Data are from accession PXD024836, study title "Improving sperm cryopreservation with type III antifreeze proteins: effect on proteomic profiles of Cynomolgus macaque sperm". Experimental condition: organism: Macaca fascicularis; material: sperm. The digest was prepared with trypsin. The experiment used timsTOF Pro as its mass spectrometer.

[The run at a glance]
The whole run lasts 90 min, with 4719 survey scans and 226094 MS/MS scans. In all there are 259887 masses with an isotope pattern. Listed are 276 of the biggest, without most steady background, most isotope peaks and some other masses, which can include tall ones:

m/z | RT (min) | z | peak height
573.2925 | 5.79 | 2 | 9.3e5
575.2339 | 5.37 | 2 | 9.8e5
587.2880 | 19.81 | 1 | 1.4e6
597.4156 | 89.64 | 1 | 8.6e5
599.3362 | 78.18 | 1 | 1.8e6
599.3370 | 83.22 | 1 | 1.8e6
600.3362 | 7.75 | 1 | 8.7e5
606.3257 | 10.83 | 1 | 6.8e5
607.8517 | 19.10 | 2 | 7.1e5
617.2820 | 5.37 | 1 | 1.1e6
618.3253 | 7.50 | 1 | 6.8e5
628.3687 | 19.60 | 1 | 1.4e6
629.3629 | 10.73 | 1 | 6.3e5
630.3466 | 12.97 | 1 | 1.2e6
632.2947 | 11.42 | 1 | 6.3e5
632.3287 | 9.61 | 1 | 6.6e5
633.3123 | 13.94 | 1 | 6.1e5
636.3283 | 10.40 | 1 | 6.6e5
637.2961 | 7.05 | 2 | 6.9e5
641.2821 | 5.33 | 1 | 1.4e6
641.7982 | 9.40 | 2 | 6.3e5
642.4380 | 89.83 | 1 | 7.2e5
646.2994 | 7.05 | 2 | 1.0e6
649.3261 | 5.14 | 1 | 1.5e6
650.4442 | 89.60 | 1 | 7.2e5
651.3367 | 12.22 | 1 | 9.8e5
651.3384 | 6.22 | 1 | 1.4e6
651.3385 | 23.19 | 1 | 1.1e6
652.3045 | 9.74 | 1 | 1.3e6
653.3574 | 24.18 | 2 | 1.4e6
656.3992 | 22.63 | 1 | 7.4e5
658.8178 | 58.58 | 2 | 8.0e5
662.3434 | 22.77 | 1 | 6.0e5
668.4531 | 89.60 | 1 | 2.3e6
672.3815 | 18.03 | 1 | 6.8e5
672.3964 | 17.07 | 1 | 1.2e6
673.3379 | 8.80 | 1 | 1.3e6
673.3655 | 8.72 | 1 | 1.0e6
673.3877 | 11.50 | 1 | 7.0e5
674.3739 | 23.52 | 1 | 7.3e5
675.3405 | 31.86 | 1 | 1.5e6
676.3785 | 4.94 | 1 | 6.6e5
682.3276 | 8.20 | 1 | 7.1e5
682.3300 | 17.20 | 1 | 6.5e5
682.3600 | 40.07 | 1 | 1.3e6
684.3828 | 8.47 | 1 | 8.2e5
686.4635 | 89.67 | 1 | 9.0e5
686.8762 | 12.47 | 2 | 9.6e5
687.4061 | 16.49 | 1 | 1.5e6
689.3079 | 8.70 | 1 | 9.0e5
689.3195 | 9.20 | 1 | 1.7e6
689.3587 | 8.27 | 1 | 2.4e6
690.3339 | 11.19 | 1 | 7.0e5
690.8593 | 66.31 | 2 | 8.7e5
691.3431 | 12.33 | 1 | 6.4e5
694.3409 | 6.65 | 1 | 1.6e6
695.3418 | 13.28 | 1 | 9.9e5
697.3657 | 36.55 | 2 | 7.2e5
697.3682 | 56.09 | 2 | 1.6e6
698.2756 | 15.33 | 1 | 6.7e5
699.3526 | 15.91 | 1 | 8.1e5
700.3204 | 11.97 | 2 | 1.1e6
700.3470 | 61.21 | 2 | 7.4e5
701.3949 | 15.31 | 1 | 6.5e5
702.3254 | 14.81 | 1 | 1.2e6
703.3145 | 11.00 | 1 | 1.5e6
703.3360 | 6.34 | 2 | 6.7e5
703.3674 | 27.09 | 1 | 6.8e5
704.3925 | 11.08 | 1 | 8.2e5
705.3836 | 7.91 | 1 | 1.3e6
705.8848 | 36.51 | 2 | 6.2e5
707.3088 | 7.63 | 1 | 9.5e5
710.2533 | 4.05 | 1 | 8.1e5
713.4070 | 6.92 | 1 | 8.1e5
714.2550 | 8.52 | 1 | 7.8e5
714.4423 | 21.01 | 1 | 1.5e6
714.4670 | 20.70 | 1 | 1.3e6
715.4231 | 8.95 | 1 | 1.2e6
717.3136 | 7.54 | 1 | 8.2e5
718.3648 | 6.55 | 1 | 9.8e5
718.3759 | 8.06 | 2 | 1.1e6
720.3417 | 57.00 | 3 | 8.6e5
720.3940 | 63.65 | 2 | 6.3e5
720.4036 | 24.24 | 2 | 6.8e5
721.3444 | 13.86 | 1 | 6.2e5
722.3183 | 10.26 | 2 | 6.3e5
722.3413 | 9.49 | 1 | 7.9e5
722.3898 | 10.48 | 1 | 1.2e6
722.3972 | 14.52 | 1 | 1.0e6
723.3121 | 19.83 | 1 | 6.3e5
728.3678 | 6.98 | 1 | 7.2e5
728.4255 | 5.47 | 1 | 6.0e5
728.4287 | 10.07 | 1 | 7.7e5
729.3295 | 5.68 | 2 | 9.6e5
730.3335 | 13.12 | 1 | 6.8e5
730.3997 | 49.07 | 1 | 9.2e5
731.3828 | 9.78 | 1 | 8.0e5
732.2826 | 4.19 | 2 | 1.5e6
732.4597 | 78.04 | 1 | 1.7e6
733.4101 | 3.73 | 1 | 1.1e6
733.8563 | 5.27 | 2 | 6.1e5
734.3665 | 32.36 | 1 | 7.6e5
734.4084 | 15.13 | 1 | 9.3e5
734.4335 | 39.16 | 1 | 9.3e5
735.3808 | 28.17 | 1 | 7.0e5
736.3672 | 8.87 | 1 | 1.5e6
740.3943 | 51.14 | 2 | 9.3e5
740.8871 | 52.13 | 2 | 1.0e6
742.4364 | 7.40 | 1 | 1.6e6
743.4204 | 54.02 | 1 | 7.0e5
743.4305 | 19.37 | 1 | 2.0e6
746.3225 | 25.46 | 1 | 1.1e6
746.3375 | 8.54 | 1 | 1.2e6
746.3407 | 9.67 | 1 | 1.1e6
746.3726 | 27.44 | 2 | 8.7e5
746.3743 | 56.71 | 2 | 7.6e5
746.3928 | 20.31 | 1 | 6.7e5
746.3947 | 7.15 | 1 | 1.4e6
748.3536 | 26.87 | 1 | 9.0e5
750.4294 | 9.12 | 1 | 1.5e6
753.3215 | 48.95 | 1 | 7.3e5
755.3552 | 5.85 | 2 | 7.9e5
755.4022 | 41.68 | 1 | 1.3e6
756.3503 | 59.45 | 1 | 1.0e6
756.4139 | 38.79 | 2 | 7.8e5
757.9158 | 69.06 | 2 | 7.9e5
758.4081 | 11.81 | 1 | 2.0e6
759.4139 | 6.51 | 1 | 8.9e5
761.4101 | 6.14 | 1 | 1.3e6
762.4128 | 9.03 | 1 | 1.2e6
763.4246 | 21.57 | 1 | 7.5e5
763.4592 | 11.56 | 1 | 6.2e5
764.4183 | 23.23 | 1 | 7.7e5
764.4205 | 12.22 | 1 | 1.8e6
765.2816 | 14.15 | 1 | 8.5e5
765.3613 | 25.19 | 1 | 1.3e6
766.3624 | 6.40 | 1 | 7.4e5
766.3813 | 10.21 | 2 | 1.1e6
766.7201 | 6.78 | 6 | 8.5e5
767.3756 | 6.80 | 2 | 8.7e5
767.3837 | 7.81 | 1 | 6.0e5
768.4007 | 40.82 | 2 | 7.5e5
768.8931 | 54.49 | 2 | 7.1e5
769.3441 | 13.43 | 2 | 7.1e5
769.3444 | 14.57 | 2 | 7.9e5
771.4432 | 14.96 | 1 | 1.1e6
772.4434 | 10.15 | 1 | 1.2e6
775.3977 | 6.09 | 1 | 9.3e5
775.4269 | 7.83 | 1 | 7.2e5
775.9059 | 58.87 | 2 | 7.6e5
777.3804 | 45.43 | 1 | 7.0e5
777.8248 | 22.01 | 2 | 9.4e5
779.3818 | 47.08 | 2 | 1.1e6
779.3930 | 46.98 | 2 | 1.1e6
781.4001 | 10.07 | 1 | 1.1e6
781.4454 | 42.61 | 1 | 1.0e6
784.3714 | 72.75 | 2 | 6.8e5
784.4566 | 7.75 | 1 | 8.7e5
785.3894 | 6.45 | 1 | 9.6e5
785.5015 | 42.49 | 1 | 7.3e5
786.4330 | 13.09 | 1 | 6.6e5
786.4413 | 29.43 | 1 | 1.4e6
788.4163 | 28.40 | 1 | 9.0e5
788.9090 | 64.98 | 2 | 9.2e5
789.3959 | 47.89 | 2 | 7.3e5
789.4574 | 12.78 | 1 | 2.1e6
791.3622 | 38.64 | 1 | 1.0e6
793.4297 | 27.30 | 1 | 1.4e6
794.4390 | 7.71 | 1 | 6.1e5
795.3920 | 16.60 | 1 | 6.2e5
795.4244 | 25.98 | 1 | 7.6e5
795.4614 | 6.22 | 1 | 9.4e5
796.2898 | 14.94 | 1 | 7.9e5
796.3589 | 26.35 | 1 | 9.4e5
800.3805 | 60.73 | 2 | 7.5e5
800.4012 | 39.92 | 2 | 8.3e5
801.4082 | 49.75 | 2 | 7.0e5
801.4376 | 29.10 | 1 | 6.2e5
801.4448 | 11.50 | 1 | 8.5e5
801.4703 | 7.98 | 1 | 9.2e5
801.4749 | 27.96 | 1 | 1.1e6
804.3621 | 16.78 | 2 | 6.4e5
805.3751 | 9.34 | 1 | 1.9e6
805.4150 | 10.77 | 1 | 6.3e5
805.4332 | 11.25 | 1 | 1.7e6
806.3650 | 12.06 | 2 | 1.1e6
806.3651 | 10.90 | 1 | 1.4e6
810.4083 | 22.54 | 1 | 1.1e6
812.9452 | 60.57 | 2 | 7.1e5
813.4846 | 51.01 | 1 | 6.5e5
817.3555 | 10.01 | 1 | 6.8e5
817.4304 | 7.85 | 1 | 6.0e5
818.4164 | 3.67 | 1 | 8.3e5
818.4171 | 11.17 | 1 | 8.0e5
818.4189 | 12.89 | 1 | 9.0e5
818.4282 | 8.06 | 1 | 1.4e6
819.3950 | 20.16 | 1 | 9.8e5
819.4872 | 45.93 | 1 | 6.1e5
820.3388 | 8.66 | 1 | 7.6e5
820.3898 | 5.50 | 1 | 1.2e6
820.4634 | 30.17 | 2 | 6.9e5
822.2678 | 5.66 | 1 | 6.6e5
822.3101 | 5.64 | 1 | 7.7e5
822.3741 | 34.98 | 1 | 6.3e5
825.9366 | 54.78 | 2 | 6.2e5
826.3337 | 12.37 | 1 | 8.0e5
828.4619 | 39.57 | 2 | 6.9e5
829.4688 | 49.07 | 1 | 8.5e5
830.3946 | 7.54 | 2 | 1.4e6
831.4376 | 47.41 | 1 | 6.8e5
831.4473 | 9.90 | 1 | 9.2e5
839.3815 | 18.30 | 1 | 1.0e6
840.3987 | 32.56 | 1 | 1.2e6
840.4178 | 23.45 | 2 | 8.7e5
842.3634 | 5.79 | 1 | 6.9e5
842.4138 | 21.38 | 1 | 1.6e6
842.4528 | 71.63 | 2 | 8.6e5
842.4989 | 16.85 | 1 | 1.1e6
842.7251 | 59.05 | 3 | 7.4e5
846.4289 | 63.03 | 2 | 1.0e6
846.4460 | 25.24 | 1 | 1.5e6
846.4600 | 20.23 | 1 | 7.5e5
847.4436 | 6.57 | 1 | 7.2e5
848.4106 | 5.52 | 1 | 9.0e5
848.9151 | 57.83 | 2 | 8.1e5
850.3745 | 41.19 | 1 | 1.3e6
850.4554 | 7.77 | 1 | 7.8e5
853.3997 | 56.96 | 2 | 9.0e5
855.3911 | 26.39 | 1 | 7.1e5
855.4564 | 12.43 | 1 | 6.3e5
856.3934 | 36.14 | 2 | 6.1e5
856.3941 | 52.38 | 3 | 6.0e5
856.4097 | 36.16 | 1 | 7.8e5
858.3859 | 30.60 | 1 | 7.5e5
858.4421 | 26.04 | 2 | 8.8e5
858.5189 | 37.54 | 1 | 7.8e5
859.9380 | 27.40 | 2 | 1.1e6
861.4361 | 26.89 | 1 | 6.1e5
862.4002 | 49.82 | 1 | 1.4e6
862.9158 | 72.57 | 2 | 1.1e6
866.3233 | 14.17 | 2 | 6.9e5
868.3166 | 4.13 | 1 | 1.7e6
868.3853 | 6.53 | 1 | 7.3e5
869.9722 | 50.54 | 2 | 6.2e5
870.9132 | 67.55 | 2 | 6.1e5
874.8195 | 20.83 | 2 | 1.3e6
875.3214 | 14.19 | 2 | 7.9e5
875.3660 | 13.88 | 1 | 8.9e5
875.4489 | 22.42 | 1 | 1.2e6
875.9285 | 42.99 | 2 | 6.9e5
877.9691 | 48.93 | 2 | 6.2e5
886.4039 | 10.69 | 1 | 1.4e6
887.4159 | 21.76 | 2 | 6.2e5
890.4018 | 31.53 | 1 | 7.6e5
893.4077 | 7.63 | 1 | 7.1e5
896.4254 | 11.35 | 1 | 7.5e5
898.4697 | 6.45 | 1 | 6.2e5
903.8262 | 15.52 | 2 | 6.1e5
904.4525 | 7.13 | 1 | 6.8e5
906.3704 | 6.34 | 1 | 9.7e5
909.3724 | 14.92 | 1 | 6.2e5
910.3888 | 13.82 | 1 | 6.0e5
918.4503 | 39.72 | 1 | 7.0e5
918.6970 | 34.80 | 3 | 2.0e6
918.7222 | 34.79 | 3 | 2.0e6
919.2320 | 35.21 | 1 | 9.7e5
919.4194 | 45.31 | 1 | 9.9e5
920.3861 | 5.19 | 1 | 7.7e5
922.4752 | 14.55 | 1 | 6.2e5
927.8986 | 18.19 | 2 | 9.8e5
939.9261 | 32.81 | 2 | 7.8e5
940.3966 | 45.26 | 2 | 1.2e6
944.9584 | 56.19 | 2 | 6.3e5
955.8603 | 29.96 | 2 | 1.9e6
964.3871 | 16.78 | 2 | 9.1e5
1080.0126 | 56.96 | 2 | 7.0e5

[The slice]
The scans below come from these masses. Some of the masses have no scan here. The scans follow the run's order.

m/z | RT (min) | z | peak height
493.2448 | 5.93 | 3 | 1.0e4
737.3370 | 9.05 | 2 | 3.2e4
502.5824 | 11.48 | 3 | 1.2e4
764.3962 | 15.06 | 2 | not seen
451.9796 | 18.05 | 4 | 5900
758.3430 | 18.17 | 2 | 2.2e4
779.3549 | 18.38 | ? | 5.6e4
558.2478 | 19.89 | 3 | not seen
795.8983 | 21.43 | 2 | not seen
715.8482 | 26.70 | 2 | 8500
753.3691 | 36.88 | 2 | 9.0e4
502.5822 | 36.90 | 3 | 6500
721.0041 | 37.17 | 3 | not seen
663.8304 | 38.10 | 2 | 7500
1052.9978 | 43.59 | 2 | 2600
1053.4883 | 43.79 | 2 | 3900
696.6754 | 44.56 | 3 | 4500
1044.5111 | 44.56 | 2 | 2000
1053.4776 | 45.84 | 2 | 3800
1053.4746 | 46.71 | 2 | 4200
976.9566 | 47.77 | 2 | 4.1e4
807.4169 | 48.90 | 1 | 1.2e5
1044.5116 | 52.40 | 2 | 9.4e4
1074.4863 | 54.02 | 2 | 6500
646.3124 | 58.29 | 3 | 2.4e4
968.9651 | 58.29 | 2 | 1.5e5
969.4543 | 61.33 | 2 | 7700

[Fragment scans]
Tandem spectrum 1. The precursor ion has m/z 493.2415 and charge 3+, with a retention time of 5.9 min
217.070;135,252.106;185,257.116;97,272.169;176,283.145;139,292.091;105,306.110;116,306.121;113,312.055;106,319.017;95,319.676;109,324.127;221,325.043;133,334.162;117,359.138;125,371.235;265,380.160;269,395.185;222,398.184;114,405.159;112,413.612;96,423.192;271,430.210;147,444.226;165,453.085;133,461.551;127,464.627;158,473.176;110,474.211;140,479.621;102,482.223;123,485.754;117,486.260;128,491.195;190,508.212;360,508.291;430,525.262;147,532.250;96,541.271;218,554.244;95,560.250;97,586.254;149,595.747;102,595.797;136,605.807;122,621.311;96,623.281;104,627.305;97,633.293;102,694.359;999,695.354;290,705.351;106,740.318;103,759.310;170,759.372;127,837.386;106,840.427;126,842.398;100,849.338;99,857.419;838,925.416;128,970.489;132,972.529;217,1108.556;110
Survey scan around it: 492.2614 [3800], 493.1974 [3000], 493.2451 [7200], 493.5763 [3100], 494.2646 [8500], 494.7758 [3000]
First choice: NHQQIYGEHVPR (0.99)
Fragment assignments: {"b2": 252.106, "y2": 272.169, "int. GEH": 324.127, "y3": 371.235, "b3": 380.160, "int. GEHV": 423.192, "y8^2+": 485.754, "y8^2+ iso1": 486.260, "b4-17": 491.195, "b4": 508.212, "y4": 508.291, "y9-17^2+": 541.271, "b9^2+": 554.244, "b5": 621.311, "y6": 694.359, "y7": 857.419, "y8": 970.489}

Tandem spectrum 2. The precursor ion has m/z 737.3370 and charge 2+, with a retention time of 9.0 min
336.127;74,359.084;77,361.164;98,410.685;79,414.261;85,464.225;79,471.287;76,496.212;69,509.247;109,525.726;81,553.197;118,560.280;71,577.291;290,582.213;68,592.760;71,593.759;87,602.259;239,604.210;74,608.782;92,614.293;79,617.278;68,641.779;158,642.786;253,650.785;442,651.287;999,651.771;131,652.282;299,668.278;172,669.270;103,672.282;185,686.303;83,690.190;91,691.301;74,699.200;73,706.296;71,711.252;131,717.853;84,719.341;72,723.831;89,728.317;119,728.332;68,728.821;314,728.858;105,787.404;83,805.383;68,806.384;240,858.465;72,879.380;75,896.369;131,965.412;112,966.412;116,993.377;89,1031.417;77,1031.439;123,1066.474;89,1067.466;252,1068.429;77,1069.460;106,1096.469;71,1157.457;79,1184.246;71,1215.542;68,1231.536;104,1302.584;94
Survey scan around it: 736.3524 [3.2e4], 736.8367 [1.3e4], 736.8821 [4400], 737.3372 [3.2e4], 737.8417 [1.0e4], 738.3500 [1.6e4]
First choice: TAPHTC[Carbamidomethyl]PMPTMTK with an M+1 precursor (0.99)
Fragment assignments: {"y5": 577.291, "y10^2+": 602.259, "y11-18^2+": 641.779, "y11^2+": 650.785, "y11^2+ iso1": 651.287, "b6": 668.278, "y12^2+": 686.303, "y6-17": 691.301, "parent-17^2+": 728.317, "parent-17^2+ iso1": 728.821, "y7": 805.383, "y7 iso1": 806.384, "b8": 896.369, "y8": 965.412, "y8 iso1": 966.412}

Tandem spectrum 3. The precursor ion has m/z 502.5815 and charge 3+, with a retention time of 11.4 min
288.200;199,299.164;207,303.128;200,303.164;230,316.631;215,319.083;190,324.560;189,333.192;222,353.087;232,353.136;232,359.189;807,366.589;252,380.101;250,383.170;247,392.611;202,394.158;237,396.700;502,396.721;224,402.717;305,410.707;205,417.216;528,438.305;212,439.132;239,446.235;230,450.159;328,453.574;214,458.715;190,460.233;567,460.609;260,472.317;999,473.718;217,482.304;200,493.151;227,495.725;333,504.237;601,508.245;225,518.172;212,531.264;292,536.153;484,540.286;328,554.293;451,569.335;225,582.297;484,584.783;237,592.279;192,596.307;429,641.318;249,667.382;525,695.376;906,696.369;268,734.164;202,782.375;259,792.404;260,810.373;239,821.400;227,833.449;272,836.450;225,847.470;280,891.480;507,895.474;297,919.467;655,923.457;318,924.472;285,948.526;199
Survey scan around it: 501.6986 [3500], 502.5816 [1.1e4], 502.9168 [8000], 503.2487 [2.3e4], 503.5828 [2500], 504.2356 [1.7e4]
First choice: no reliable match

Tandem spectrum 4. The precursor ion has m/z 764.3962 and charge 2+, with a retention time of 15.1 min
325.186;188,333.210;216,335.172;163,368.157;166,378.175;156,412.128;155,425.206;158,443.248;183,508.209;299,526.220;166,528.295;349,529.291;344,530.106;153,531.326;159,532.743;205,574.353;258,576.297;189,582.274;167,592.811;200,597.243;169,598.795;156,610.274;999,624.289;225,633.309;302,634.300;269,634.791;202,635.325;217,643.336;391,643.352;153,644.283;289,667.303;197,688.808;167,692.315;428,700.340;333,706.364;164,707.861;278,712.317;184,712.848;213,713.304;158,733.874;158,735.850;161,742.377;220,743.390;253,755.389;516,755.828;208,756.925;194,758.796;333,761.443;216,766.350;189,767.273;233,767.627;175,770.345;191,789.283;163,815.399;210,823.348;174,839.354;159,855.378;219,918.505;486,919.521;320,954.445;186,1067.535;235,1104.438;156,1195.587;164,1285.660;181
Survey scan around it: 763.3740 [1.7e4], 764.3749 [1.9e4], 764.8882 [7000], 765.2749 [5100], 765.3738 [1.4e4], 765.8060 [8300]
First choice: IETEHGTSVLQSVK (0.99)
Fragment assignments: {"y3": 333.210, "y10^2+": 528.295, "y5": 574.353, "y11^2+": 592.811, "b5": 610.274, "b12-17^2+": 633.309, "y12^2+": 643.336, "b6": 667.303, "y13^2+": 707.861, "parent-18^2+": 755.389, "b8": 855.378, "y9": 918.505, "b9": 954.445, "b10": 1067.535, "b11": 1195.587, "y12": 1285.660}

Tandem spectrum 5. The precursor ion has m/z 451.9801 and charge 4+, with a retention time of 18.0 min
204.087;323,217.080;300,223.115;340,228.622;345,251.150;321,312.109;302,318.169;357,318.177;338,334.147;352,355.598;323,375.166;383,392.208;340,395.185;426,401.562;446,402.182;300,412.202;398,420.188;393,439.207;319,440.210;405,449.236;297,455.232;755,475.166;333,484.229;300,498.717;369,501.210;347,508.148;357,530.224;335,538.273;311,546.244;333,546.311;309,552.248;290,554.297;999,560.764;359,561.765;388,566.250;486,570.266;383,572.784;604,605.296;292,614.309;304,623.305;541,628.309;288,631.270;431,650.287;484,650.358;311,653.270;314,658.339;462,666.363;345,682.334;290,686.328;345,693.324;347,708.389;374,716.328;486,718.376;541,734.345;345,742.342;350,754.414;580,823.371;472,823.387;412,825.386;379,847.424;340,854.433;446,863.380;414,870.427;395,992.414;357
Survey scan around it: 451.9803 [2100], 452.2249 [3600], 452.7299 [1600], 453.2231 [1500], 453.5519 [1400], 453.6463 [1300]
First choice: KEEELGHLDSLVHGNK (0.90)
Fragment assignments: {"y3": 318.177, "b7^2+": 412.202, "y4": 455.232, "y5": 554.297, "b10-18^2+": 560.764, "y6-17": 650.358, "a6": 658.339, "b6": 686.328, "y7": 754.414, "b7": 823.387}

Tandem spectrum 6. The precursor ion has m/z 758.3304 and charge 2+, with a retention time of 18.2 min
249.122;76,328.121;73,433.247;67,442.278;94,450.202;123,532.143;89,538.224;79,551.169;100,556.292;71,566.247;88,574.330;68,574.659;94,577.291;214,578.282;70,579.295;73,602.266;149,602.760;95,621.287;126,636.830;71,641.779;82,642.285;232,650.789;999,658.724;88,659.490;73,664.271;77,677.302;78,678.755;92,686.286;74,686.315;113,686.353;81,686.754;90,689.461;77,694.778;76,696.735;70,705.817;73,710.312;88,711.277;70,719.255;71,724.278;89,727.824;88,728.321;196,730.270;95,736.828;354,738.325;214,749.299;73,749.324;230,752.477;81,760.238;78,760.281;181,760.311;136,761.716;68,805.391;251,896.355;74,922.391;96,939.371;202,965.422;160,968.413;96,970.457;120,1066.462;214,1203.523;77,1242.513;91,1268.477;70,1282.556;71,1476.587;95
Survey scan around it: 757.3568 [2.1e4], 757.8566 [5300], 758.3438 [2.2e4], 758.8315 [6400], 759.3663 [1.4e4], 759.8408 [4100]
First choice: [Carbamyl]-TAPHTC[Carbamidomethyl]PMPTMTK (0.85); anything else (0.15)
Fragment assignments: {"b4": 450.202, "y5": 577.291, "y10^2+": 602.266, "y11-18^2+": 641.779, "y11-17^2+": 642.285, "y11^2+": 650.789, "y12-18^2+": 677.302, "y12^2+": 686.315, "b6": 711.277, "parent-18^2+": 749.324, "y7": 805.391, "b8": 939.371, "y8": 965.422, "y9": 1066.462, "y10": 1203.523, "y11-18": 1282.556}

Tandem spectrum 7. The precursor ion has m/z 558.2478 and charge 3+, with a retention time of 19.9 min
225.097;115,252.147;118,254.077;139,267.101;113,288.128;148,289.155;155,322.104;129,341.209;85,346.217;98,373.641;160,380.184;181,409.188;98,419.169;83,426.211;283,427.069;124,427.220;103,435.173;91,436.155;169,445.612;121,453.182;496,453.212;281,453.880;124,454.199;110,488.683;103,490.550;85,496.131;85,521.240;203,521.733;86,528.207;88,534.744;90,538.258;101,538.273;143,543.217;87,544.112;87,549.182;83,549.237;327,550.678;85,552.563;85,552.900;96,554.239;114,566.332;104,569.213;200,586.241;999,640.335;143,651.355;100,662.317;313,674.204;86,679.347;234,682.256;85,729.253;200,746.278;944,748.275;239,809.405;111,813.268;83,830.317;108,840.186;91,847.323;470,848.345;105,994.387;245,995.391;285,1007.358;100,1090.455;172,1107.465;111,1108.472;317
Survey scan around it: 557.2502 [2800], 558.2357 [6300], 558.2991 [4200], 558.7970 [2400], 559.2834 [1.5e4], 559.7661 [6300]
First choice: WEHILFTC[Carbamidomethyl]C[Carbamidomethyl]HNR (0.99)
Fragment assignments: {"a2": 288.128, "y2": 289.155, "y5^2+": 373.641, "y3-17": 409.188, "y3": 426.211, "b3-18": 435.173, "b3": 453.182, "y8^2+": 554.239, "y4-17": 569.213, "y4": 586.241, "a5": 651.355, "b5": 679.347, "y5-17": 729.253, "y5": 746.278, "y6": 847.323, "y7": 994.387, "y7 iso1": 995.391, "y8-17": 1090.455, "y8": 1107.465}

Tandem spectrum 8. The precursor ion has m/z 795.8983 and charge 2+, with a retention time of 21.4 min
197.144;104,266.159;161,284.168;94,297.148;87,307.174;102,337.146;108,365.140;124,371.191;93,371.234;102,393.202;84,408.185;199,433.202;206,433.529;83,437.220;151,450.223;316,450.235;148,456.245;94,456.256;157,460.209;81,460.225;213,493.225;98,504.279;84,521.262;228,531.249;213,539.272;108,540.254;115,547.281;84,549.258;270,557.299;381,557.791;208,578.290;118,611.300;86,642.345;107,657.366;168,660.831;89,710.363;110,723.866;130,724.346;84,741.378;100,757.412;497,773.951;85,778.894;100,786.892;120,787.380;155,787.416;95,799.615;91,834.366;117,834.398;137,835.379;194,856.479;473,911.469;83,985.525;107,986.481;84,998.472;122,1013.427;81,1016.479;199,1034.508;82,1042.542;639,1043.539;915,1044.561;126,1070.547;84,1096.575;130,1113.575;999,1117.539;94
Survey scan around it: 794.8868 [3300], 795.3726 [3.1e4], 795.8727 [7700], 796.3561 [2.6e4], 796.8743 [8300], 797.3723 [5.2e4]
First choice: GSYGIAGEVTVTTAHK (0.99)
Fragment assignments: {"y2-18": 266.159, "y2": 284.168, "a4": 337.146, "b4": 365.140, "int. IAGE": 371.191, "y4": 456.256, "b5-18": 460.209, "b6-18": 531.249, "b6": 549.258, "y5": 557.299, "y13^2+": 642.345, "y14^2+": 723.866, "y7": 757.412, "parent-18^2+": 786.892, "parent-17^2+": 787.380, "b9": 834.398, "y8": 856.479, "y9": 985.525, "b11-18": 1016.479, "b11": 1034.508, "y10": 1042.542, "y11": 1113.575, "b12-18": 1117.539}

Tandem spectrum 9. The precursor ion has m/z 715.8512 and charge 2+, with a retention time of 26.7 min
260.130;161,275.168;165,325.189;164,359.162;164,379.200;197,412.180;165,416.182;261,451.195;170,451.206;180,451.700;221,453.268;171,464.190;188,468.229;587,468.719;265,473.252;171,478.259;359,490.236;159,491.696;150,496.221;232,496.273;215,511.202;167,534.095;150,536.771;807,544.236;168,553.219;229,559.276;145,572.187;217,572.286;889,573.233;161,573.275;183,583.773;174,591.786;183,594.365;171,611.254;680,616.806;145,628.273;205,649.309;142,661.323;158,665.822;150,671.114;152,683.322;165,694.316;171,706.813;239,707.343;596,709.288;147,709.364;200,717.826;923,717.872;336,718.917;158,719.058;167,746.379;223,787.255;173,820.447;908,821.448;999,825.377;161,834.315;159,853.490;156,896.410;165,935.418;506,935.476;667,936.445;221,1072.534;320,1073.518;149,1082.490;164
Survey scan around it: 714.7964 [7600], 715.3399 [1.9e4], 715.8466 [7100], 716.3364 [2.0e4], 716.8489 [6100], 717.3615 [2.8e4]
First choice: TWAHDPNIFTTK (0.99)
Fragment assignments: {"b3": 359.162, "a4": 468.229, "y4-18": 478.259, "b4": 496.221, "y4": 496.273, "y9^2+": 536.771, "y10^2+": 572.286, "b10-17^2+": 583.773, "b5": 611.254, "parent-17^2+": 707.343, "y7": 820.447, "b8": 935.418, "y8": 935.476, "y9": 1072.534, "b9": 1082.490}

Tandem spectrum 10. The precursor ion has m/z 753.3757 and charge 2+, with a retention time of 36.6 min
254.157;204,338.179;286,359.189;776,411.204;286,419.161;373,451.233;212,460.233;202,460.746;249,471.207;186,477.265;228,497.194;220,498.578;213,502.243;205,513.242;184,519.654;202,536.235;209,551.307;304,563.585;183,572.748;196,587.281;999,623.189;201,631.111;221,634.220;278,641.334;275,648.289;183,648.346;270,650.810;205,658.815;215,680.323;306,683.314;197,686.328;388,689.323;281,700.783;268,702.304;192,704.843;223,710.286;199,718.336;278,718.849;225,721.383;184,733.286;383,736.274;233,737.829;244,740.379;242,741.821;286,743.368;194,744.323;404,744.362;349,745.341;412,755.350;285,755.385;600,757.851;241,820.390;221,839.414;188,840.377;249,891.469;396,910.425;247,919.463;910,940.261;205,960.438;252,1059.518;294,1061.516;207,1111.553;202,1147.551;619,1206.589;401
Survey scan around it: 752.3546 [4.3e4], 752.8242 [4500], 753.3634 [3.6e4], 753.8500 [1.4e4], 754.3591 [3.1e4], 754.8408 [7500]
First choice: SHLGRPDGVPMPDK (0.99)
Fragment assignments: {"b3": 338.179, "y3": 359.189, "b9-18^2+": 451.233, "b9^2+": 460.233, "b5": 551.307, "y5": 587.281, "y12^2+": 641.334, "b6": 648.346, "b13^2+": 680.323, "y7": 743.368, "parent-18^2+": 744.362, "b8": 820.390, "y8-18": 840.377, "a9": 891.469, "b9": 919.463, "y10": 1111.553, "b11": 1147.551}

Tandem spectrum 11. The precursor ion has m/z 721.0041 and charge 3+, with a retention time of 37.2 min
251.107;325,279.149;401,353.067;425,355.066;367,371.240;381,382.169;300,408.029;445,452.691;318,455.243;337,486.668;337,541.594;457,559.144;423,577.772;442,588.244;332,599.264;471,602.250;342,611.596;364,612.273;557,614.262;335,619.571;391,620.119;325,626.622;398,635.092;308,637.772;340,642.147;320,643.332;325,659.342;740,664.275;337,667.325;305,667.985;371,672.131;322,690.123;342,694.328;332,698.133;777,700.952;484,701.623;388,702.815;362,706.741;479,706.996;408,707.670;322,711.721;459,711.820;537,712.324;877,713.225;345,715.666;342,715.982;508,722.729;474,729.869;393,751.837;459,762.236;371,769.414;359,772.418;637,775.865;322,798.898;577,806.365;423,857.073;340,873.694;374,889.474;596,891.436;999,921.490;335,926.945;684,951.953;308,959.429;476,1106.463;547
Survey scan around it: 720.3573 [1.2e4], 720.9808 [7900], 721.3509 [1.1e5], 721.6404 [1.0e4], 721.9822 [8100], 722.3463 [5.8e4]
First choice: QQEIMYS[Dehydrated]QDFHIQQVER (0.10); QQEIMYSQD[Dehydrated]FHIQQVER (0.10); QQE[Dehydrated]IMYSQDFHIQQVER (0.05); anything else (0.75)
Fragment assignments, assuming the first: {"y7^2+": 455.243, "y9-17^2+": 577.772, "b5-18": 612.273, "y5": 659.342, "b12^2+": 751.837, "y6": 772.418}

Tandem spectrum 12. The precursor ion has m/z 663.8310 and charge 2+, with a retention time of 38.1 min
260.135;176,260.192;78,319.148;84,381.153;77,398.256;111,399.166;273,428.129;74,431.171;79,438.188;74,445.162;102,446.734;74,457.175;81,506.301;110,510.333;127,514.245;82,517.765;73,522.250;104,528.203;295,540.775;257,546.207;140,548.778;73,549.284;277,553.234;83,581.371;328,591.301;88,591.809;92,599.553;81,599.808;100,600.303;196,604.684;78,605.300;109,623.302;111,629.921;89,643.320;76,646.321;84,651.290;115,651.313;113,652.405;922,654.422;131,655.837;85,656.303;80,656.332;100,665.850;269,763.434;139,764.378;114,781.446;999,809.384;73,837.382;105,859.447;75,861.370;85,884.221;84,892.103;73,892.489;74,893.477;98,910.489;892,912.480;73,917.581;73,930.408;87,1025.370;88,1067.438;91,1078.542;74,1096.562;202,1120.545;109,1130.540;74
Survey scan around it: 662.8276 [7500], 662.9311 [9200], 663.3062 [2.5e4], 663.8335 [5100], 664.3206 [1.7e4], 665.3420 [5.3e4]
First choice: ETWEEAALHLK (0.99)
Fragment assignments: {"y2": 260.192, "int. WEE": 445.162, "y4": 510.333, "b4-18": 528.203, "b4": 546.207, "y5": 581.371, "y6": 652.405, "y7-18": 763.434, "y7": 781.446, "y8": 910.489, "b8": 930.408, "y9": 1096.562}

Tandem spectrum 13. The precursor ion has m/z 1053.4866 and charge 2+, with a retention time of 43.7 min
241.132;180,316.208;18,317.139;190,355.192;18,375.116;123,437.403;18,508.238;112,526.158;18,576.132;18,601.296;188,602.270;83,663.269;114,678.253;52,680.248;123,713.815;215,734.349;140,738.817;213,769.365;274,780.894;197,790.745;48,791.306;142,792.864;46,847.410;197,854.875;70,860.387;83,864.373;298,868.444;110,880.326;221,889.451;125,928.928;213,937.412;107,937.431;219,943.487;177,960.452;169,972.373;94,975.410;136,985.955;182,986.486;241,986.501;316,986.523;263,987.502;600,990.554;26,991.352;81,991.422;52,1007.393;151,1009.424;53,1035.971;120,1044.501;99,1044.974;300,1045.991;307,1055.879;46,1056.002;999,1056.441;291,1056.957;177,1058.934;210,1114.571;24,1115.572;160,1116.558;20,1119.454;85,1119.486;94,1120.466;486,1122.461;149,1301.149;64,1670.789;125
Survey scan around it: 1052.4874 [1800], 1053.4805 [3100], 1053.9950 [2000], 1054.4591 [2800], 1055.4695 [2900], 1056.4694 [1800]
First choice: DAVMEMNSIQPPKETTTNV with an M+1 precursor (0.50); DAVMEMNSIQPPKETTTN[Deamidated]V (0.10); anything else (0.40)
Fragment assignments, assuming the first: {"b7": 791.306, "y8": 889.451, "b17-17^2+": 928.928, "b17^2+": 937.431, "b18-17^2+": 985.955, "y18-18^2+": 986.486, "y9": 986.523, "b9": 991.422, "parent-17^2+": 1044.501, "y10": 1114.571, "y10 iso1": 1115.572, "b10": 1119.486, "y15-18": 1670.789}

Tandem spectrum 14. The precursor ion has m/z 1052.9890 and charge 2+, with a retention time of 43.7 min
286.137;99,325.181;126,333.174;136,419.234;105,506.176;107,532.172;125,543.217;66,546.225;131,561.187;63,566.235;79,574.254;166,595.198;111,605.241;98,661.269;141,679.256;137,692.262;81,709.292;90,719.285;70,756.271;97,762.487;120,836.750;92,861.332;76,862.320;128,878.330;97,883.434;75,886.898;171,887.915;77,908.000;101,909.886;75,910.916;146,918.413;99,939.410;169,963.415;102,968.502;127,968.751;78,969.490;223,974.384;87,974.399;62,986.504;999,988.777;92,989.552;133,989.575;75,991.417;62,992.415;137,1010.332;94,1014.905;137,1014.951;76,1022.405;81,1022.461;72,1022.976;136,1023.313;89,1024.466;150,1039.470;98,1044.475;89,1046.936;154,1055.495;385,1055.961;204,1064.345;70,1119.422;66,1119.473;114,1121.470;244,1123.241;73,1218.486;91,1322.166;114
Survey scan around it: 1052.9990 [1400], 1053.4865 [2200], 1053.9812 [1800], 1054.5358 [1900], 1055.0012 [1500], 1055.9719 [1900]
First choice: DAVMEMNSIQPPKETTTNV (0.90)
Fragment assignments: {"b3": 286.137, "y3": 333.174, "b5": 546.225, "b8": 878.330, "b16^2+": 886.898, "a9": 963.415, "y9-18": 968.502, "y9-17": 969.490, "b9-17": 974.399, "y9": 986.504, "b9": 991.417, "parent-17^2+": 1044.475, "b10": 1119.473}

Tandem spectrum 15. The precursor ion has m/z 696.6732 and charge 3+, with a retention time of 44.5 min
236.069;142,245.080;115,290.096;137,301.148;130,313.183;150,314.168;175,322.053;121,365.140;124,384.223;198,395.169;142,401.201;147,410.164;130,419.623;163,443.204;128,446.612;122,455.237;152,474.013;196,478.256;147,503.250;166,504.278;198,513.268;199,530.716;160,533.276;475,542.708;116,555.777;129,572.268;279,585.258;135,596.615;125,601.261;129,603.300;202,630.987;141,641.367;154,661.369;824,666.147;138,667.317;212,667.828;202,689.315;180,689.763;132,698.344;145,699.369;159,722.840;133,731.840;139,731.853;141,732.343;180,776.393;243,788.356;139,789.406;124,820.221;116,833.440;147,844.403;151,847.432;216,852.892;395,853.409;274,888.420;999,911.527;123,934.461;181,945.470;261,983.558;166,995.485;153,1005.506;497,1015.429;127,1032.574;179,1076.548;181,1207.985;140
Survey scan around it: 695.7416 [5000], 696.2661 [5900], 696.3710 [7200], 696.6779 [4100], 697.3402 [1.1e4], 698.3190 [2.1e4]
First choice: GAALAELEEQAASADKPNFR (0.99)
Fragment assignments: {"int. AASA": 301.148, "b4": 313.183, "int. LAE": 314.168, "b5": 384.223, "y9^2+": 503.250, "b6": 513.268, "y4": 533.276, "y5": 661.369, "y12^2+": 667.317, "y13-18^2+": 722.840, "y13^2+": 731.853, "y6": 776.393, "y15-17^2+": 844.403, "y7": 847.432, "y15^2+": 852.892, "y16^2+": 888.420, "y8": 934.461, "y9": 1005.506, "y10": 1076.548}

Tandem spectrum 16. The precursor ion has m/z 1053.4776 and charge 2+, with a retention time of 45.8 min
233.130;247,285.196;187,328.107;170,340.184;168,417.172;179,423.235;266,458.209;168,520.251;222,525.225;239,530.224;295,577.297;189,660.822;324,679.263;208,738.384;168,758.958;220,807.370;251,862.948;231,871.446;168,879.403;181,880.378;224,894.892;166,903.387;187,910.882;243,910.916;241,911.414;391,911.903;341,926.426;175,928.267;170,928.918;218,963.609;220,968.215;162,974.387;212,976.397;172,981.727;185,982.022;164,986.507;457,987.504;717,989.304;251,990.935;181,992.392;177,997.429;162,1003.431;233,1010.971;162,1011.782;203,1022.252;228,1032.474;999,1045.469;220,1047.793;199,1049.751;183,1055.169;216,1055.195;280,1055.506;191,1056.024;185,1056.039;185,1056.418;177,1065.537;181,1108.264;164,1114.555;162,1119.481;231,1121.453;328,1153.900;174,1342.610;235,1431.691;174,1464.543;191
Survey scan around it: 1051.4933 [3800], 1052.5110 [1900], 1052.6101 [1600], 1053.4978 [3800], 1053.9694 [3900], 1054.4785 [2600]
First choice: DAVMEMN[Deamidated]SIQPPKETTTNV (0.55); anything else (0.45)
Fragment assignments: {"b4": 417.172, "y8-18": 871.446, "y16^2+": 910.916, "y16^2+ iso1": 911.414, "b17-18^2+": 928.918, "b9-18": 974.387, "y9": 986.507, "b9": 992.392, "y10": 1114.555}

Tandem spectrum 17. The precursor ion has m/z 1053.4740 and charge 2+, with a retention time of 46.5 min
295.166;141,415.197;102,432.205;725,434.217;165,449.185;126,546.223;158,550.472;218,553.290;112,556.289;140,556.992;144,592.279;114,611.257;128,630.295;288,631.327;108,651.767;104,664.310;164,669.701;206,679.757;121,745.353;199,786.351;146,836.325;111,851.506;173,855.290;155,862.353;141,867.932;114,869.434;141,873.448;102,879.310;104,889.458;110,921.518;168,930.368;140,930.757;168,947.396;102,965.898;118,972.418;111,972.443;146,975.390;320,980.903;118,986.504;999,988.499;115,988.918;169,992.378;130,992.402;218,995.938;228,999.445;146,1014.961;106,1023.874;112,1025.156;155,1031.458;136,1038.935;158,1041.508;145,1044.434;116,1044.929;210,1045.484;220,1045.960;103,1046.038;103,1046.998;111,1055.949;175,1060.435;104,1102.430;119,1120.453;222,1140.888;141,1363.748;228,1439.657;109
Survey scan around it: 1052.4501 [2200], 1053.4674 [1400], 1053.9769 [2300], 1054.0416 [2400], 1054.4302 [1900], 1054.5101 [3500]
Relative to scan 14, the neutral mass is about 0.97 Da heavier. The peaks in common include that scan's b5 and y9. Shifted by that mass: scan 14's b8 to 879.310, b9 to 992.402, b10 to 1120.453.
First choice: DAVMEMN[Deamidated]SIQPPKETTTNV (0.80); anything else (0.20)
Fragment assignments: {"y4": 434.217, "b5": 546.223, "int. PPKET": 553.290, "y6": 664.310, "b14^2+": 786.351, "b8": 879.310, "y8": 889.458, "b9-17": 975.390, "y9": 986.504, "b9": 992.402, "b10-18": 1102.430, "b10": 1120.453}

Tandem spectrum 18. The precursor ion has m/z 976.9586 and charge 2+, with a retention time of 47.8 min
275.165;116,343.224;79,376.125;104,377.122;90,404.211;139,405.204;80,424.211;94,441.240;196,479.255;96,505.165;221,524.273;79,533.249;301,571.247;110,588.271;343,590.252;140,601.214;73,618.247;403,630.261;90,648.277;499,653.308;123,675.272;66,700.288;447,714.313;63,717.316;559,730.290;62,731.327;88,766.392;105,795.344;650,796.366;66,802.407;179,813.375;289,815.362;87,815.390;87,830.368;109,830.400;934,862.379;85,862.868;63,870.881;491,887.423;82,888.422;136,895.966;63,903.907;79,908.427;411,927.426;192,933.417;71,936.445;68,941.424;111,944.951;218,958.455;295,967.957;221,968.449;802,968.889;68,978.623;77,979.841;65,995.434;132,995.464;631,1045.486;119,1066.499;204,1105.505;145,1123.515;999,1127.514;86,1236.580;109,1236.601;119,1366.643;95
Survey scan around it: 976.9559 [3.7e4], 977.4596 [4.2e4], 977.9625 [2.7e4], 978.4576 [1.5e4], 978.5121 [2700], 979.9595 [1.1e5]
First choice: VLNNM[Oxidation]EIGASLFDEEGAK (0.99)
Fragment assignments: {"y3": 275.165, "int. NNM[Oxidation]": 376.125, "y4": 404.211, "b4-17": 424.211, "b4": 441.240, "int. NNM[Oxidation]E": 505.165, "y5": 533.249, "b5-17": 571.247, "b5": 588.271, "y6-18": 630.261, "y6": 648.277, "b6-17": 700.288, "b6": 717.316, "y7": 795.344, "a7": 802.407, "b7-17": 813.375, "b7": 830.400, "y16-17^2+": 862.379, "y16^2+": 870.881, "b8": 887.423, "y8": 908.427, "y17^2+": 927.426, "b9-17": 941.424, "b9": 958.455, "parent-18^2+": 967.957, "parent-17^2+": 968.449, "y9": 995.464, "b10": 1045.486, "y10": 1066.499, "y11-18": 1105.505, "y11": 1123.515, "y12": 1236.601}

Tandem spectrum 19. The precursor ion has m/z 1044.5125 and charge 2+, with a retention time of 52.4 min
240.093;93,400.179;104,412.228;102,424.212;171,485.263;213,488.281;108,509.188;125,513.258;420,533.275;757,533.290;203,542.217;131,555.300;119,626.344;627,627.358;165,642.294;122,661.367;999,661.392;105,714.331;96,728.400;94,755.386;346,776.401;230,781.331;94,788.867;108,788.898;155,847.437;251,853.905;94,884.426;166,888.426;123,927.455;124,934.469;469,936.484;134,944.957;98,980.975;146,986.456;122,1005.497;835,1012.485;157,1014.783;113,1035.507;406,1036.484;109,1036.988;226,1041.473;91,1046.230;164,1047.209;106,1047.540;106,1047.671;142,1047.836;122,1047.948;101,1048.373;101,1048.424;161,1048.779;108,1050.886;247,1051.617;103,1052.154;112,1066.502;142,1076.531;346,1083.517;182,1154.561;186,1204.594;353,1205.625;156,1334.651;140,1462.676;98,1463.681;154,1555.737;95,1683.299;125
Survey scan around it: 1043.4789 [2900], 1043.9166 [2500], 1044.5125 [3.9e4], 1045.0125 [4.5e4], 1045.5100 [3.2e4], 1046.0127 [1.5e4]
The same neutral mass as scan 15, in a different charge state, but 8 min later. The peaks in common include scan 15's b6, y5, y6, y7, y8, y9, y10 and y16^2+.
First choice: GAALAELEEQAASADKPNFR (0.99)
Fragment assignments: {"int. EQAA": 400.179, "a6": 485.263, "b6": 513.258, "y4": 533.290, "b7": 626.344, "y5": 661.367, "b8": 755.386, "y6": 776.401, "y7": 847.437, "b9": 884.426, "y16^2+": 888.426, "y8": 934.469, "y17^2+": 944.957, "y9": 1005.497, "b10": 1012.485, "parent-18^2+": 1035.507, "b11-17": 1066.502, "y10": 1076.531, "b11": 1083.517, "b12": 1154.561, "y11": 1204.594, "y13": 1462.676, "y13 iso1": 1463.681, "b16": 1555.737}

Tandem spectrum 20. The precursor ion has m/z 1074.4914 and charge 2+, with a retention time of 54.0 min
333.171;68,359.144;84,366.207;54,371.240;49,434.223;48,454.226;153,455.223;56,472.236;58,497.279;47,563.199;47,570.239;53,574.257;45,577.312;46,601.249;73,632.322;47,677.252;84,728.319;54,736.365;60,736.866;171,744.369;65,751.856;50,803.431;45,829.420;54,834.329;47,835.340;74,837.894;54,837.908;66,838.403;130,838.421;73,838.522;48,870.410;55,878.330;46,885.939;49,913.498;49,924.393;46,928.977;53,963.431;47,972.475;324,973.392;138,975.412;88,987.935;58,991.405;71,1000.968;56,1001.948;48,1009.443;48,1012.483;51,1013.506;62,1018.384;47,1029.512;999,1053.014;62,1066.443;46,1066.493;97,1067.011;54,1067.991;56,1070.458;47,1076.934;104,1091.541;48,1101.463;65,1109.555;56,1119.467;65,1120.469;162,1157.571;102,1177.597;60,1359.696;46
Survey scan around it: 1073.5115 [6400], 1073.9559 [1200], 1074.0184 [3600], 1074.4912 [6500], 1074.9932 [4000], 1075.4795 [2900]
First choice: DAVMEMNSIQPPK[Carbamyl]ETTTNV (0.40); anything else (0.60)
Fragment assignments: {"y3": 333.171, "int. PPK[Carbamyl]": 366.207, "y4": 434.223, "b6": 677.252, "y13^2+": 736.365, "b8": 878.330, "b9-18": 973.392, "b9": 991.405, "y9-17": 1012.483, "y9": 1029.512, "b10-18": 1101.463, "b10": 1119.467, "y10": 1157.571}

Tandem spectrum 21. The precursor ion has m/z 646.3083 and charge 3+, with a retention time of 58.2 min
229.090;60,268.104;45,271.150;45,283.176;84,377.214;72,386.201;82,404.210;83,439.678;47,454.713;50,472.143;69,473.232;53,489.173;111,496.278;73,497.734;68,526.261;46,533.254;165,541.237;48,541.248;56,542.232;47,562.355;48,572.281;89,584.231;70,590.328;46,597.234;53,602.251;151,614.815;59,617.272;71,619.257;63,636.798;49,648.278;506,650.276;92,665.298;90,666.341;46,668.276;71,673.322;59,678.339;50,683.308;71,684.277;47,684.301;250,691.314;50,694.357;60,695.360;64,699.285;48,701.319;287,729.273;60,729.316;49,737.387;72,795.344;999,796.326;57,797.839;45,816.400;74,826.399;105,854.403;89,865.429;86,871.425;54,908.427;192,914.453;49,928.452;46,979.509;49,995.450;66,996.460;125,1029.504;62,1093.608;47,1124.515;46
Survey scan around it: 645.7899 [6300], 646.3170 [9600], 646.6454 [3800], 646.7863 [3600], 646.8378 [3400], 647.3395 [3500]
Relative to scan 18, this peptide measures about 16.00 Da lighter. Shared peaks include scan 18's y4, y5, y6, y7, y8 and y9. Moved by the same mass: that scan's b5 to 572.281, b6 to 701.319, b8 to 871.425, b10 to 1029.504.
First choice: VLNNMEIGASLFDEEGAK (0.99)
Fragment assignments: {"int. NN": 229.090, "y4-18": 386.201, "y4": 404.210, "y8^2+": 454.713, "int. NNME": 489.173, "y5": 533.254, "b5": 572.281, "y6": 648.278, "a6": 673.322, "b6-18": 683.308, "b6-17": 684.301, "b6": 701.319, "y7": 795.344, "b8-17": 854.403, "b8": 871.425, "y8": 908.427, "y9": 995.450, "b10": 1029.504}

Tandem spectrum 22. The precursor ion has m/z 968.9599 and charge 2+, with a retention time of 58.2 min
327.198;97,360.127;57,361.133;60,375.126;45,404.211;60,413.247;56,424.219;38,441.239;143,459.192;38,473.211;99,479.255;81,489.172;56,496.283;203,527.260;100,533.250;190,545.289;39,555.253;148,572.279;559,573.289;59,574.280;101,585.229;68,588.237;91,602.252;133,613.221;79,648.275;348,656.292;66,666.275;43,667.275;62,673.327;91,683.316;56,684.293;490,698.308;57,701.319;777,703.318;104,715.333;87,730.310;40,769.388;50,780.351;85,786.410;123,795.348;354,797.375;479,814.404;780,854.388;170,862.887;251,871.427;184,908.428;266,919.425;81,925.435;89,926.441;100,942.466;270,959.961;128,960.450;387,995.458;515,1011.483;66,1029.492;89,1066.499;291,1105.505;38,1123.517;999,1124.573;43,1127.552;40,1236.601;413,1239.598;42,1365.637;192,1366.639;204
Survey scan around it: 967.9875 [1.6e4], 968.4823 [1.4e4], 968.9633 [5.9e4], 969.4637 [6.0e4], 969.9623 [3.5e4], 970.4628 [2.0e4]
The same neutral mass as scan 21, at another charge and at about the same time. Recurring here: scan 21's b8, b10, y4, y5, y6, y7, y8 and y9.
First choice: VLNNMEIGASLFDEEGAK (0.99)
Fragment assignments: {"b3": 327.198, "int. NNM": 360.127, "y4": 404.211, "a4": 413.247, "b4-17": 424.219, "b4": 441.239, "int. LNNM": 473.211, "int. NNME": 489.172, "y5": 533.250, "b5-17": 555.253, "b5": 572.279, "y6": 648.275, "a6": 673.327, "b6-18": 683.316, "b6-17": 684.293, "b6": 701.319, "a7": 786.410, "y7": 795.348, "b7-17": 797.375, "b7": 814.404, "b8-17": 854.388, "y16^2+": 862.887, "b8": 871.427, "y8": 908.428, "y17^2+": 919.425, "b9-17": 925.435, "b9-17 iso1": 926.441, "b9": 942.466, "parent-18^2+": 959.961, "parent-17^2+": 960.450, "y9": 995.458, "b10-18": 1011.483, "b10": 1029.492, "y10": 1066.499, "y11-18": 1105.505, "y11": 1123.517, "b11-18": 1124.573, "y12": 1236.601, "y13": 1365.637, "y13 iso1": 1366.639}

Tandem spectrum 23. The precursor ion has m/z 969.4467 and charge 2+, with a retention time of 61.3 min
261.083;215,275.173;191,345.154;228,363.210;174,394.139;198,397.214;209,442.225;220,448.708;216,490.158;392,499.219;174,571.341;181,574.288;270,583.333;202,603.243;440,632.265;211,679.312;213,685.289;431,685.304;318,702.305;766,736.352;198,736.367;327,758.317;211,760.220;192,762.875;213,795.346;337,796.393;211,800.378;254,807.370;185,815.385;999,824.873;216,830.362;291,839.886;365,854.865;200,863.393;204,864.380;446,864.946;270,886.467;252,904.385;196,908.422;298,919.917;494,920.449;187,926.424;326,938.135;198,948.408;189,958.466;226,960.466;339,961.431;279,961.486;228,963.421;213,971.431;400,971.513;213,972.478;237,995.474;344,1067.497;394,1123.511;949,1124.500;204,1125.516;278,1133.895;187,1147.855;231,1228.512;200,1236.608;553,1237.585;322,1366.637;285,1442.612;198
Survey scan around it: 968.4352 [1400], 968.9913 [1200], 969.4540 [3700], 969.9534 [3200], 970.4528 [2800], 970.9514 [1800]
Against scan 22, the neutral mass is about 0.97 Da heavier. Recurring here: that scan's y7, y8, y9, y11 and y12. Shifted by that mass, divided by the ion's charge: scan 22's b6 to 702.305, b7 to 815.385, y16^2+ to 863.393, y17^2+ to 919.917.
First choice: VLNN[Deamidated]MEIGASLFDEEGAK (0.60); VLN[Deamidated]NMEIGASLFDEEGAK (0.40)
Fragment assignments, assuming the first: {"y3": 275.173, "b4": 442.225, "int. NN[Deamidated]ME": 490.158, "b6-17": 685.289, "b6": 702.305, "y7": 795.346, "b7": 815.385, "y16-17^2+": 854.865, "y16^2+": 863.393, "y8": 908.422, "y17^2+": 919.917, "b9-17": 926.424, "parent-18^2+": 960.466, "y9": 995.474, "y11": 1123.511, "y12": 1236.608}

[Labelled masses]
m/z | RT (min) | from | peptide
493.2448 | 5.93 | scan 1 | NHQQIYGEHVPR
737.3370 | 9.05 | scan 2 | TAPHTC[Carbamidomethyl]PMPTMTK with an M+1 precursor
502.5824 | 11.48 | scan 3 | unassigned
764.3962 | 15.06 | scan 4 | IETEHGTSVLQSVK
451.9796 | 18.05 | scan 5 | KEEELGHLDSLVHGNK
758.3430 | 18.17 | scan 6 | [Carbamyl]-TAPHTC[Carbamidomethyl]PMPTMTK
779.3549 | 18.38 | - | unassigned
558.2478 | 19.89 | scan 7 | WEHILFTC[Carbamidomethyl]C[Carbamidomethyl]HNR
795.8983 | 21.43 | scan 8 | GSYGIAGEVTVTTAHK
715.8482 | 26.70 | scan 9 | TWAHDPNIFTTK
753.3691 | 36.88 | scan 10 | SHLGRPDGVPMPDK
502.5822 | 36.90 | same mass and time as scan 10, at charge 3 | SHLGRPDGVPMPDK
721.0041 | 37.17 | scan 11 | QQEIMYS[Dehydrated]QDFHIQQVER (only a guess)
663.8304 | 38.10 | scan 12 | ETWEEAALHLK
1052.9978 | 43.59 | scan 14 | DAVMEMNSIQPPKETTTNV
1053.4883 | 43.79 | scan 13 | DAVMEMNSIQPPKETTTNV with an M+1 precursor (uncertain)
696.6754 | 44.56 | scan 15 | GAALAELEEQAASADKPNFR
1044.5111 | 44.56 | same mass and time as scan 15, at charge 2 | GAALAELEEQAASADKPNFR
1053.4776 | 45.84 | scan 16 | DAVMEMN[Deamidated]SIQPPKETTTNV (uncertain)
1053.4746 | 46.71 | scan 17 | DAVMEMN[Deamidated]SIQPPKETTTNV (uncertain)
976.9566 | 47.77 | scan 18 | VLNNM[Oxidation]EIGASLFDEEGAK
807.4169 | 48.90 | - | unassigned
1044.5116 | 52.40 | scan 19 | GAALAELEEQAASADKPNFR
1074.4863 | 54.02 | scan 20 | DAVMEMNSIQPPK[Carbamyl]ETTTNV (only a guess)
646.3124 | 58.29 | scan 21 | VLNNMEIGASLFDEEGAK
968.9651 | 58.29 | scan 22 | VLNNMEIGASLFDEEGAK
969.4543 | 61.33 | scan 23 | VLNN[Deamidated]MEIGASLFDEEGAK (site uncertain)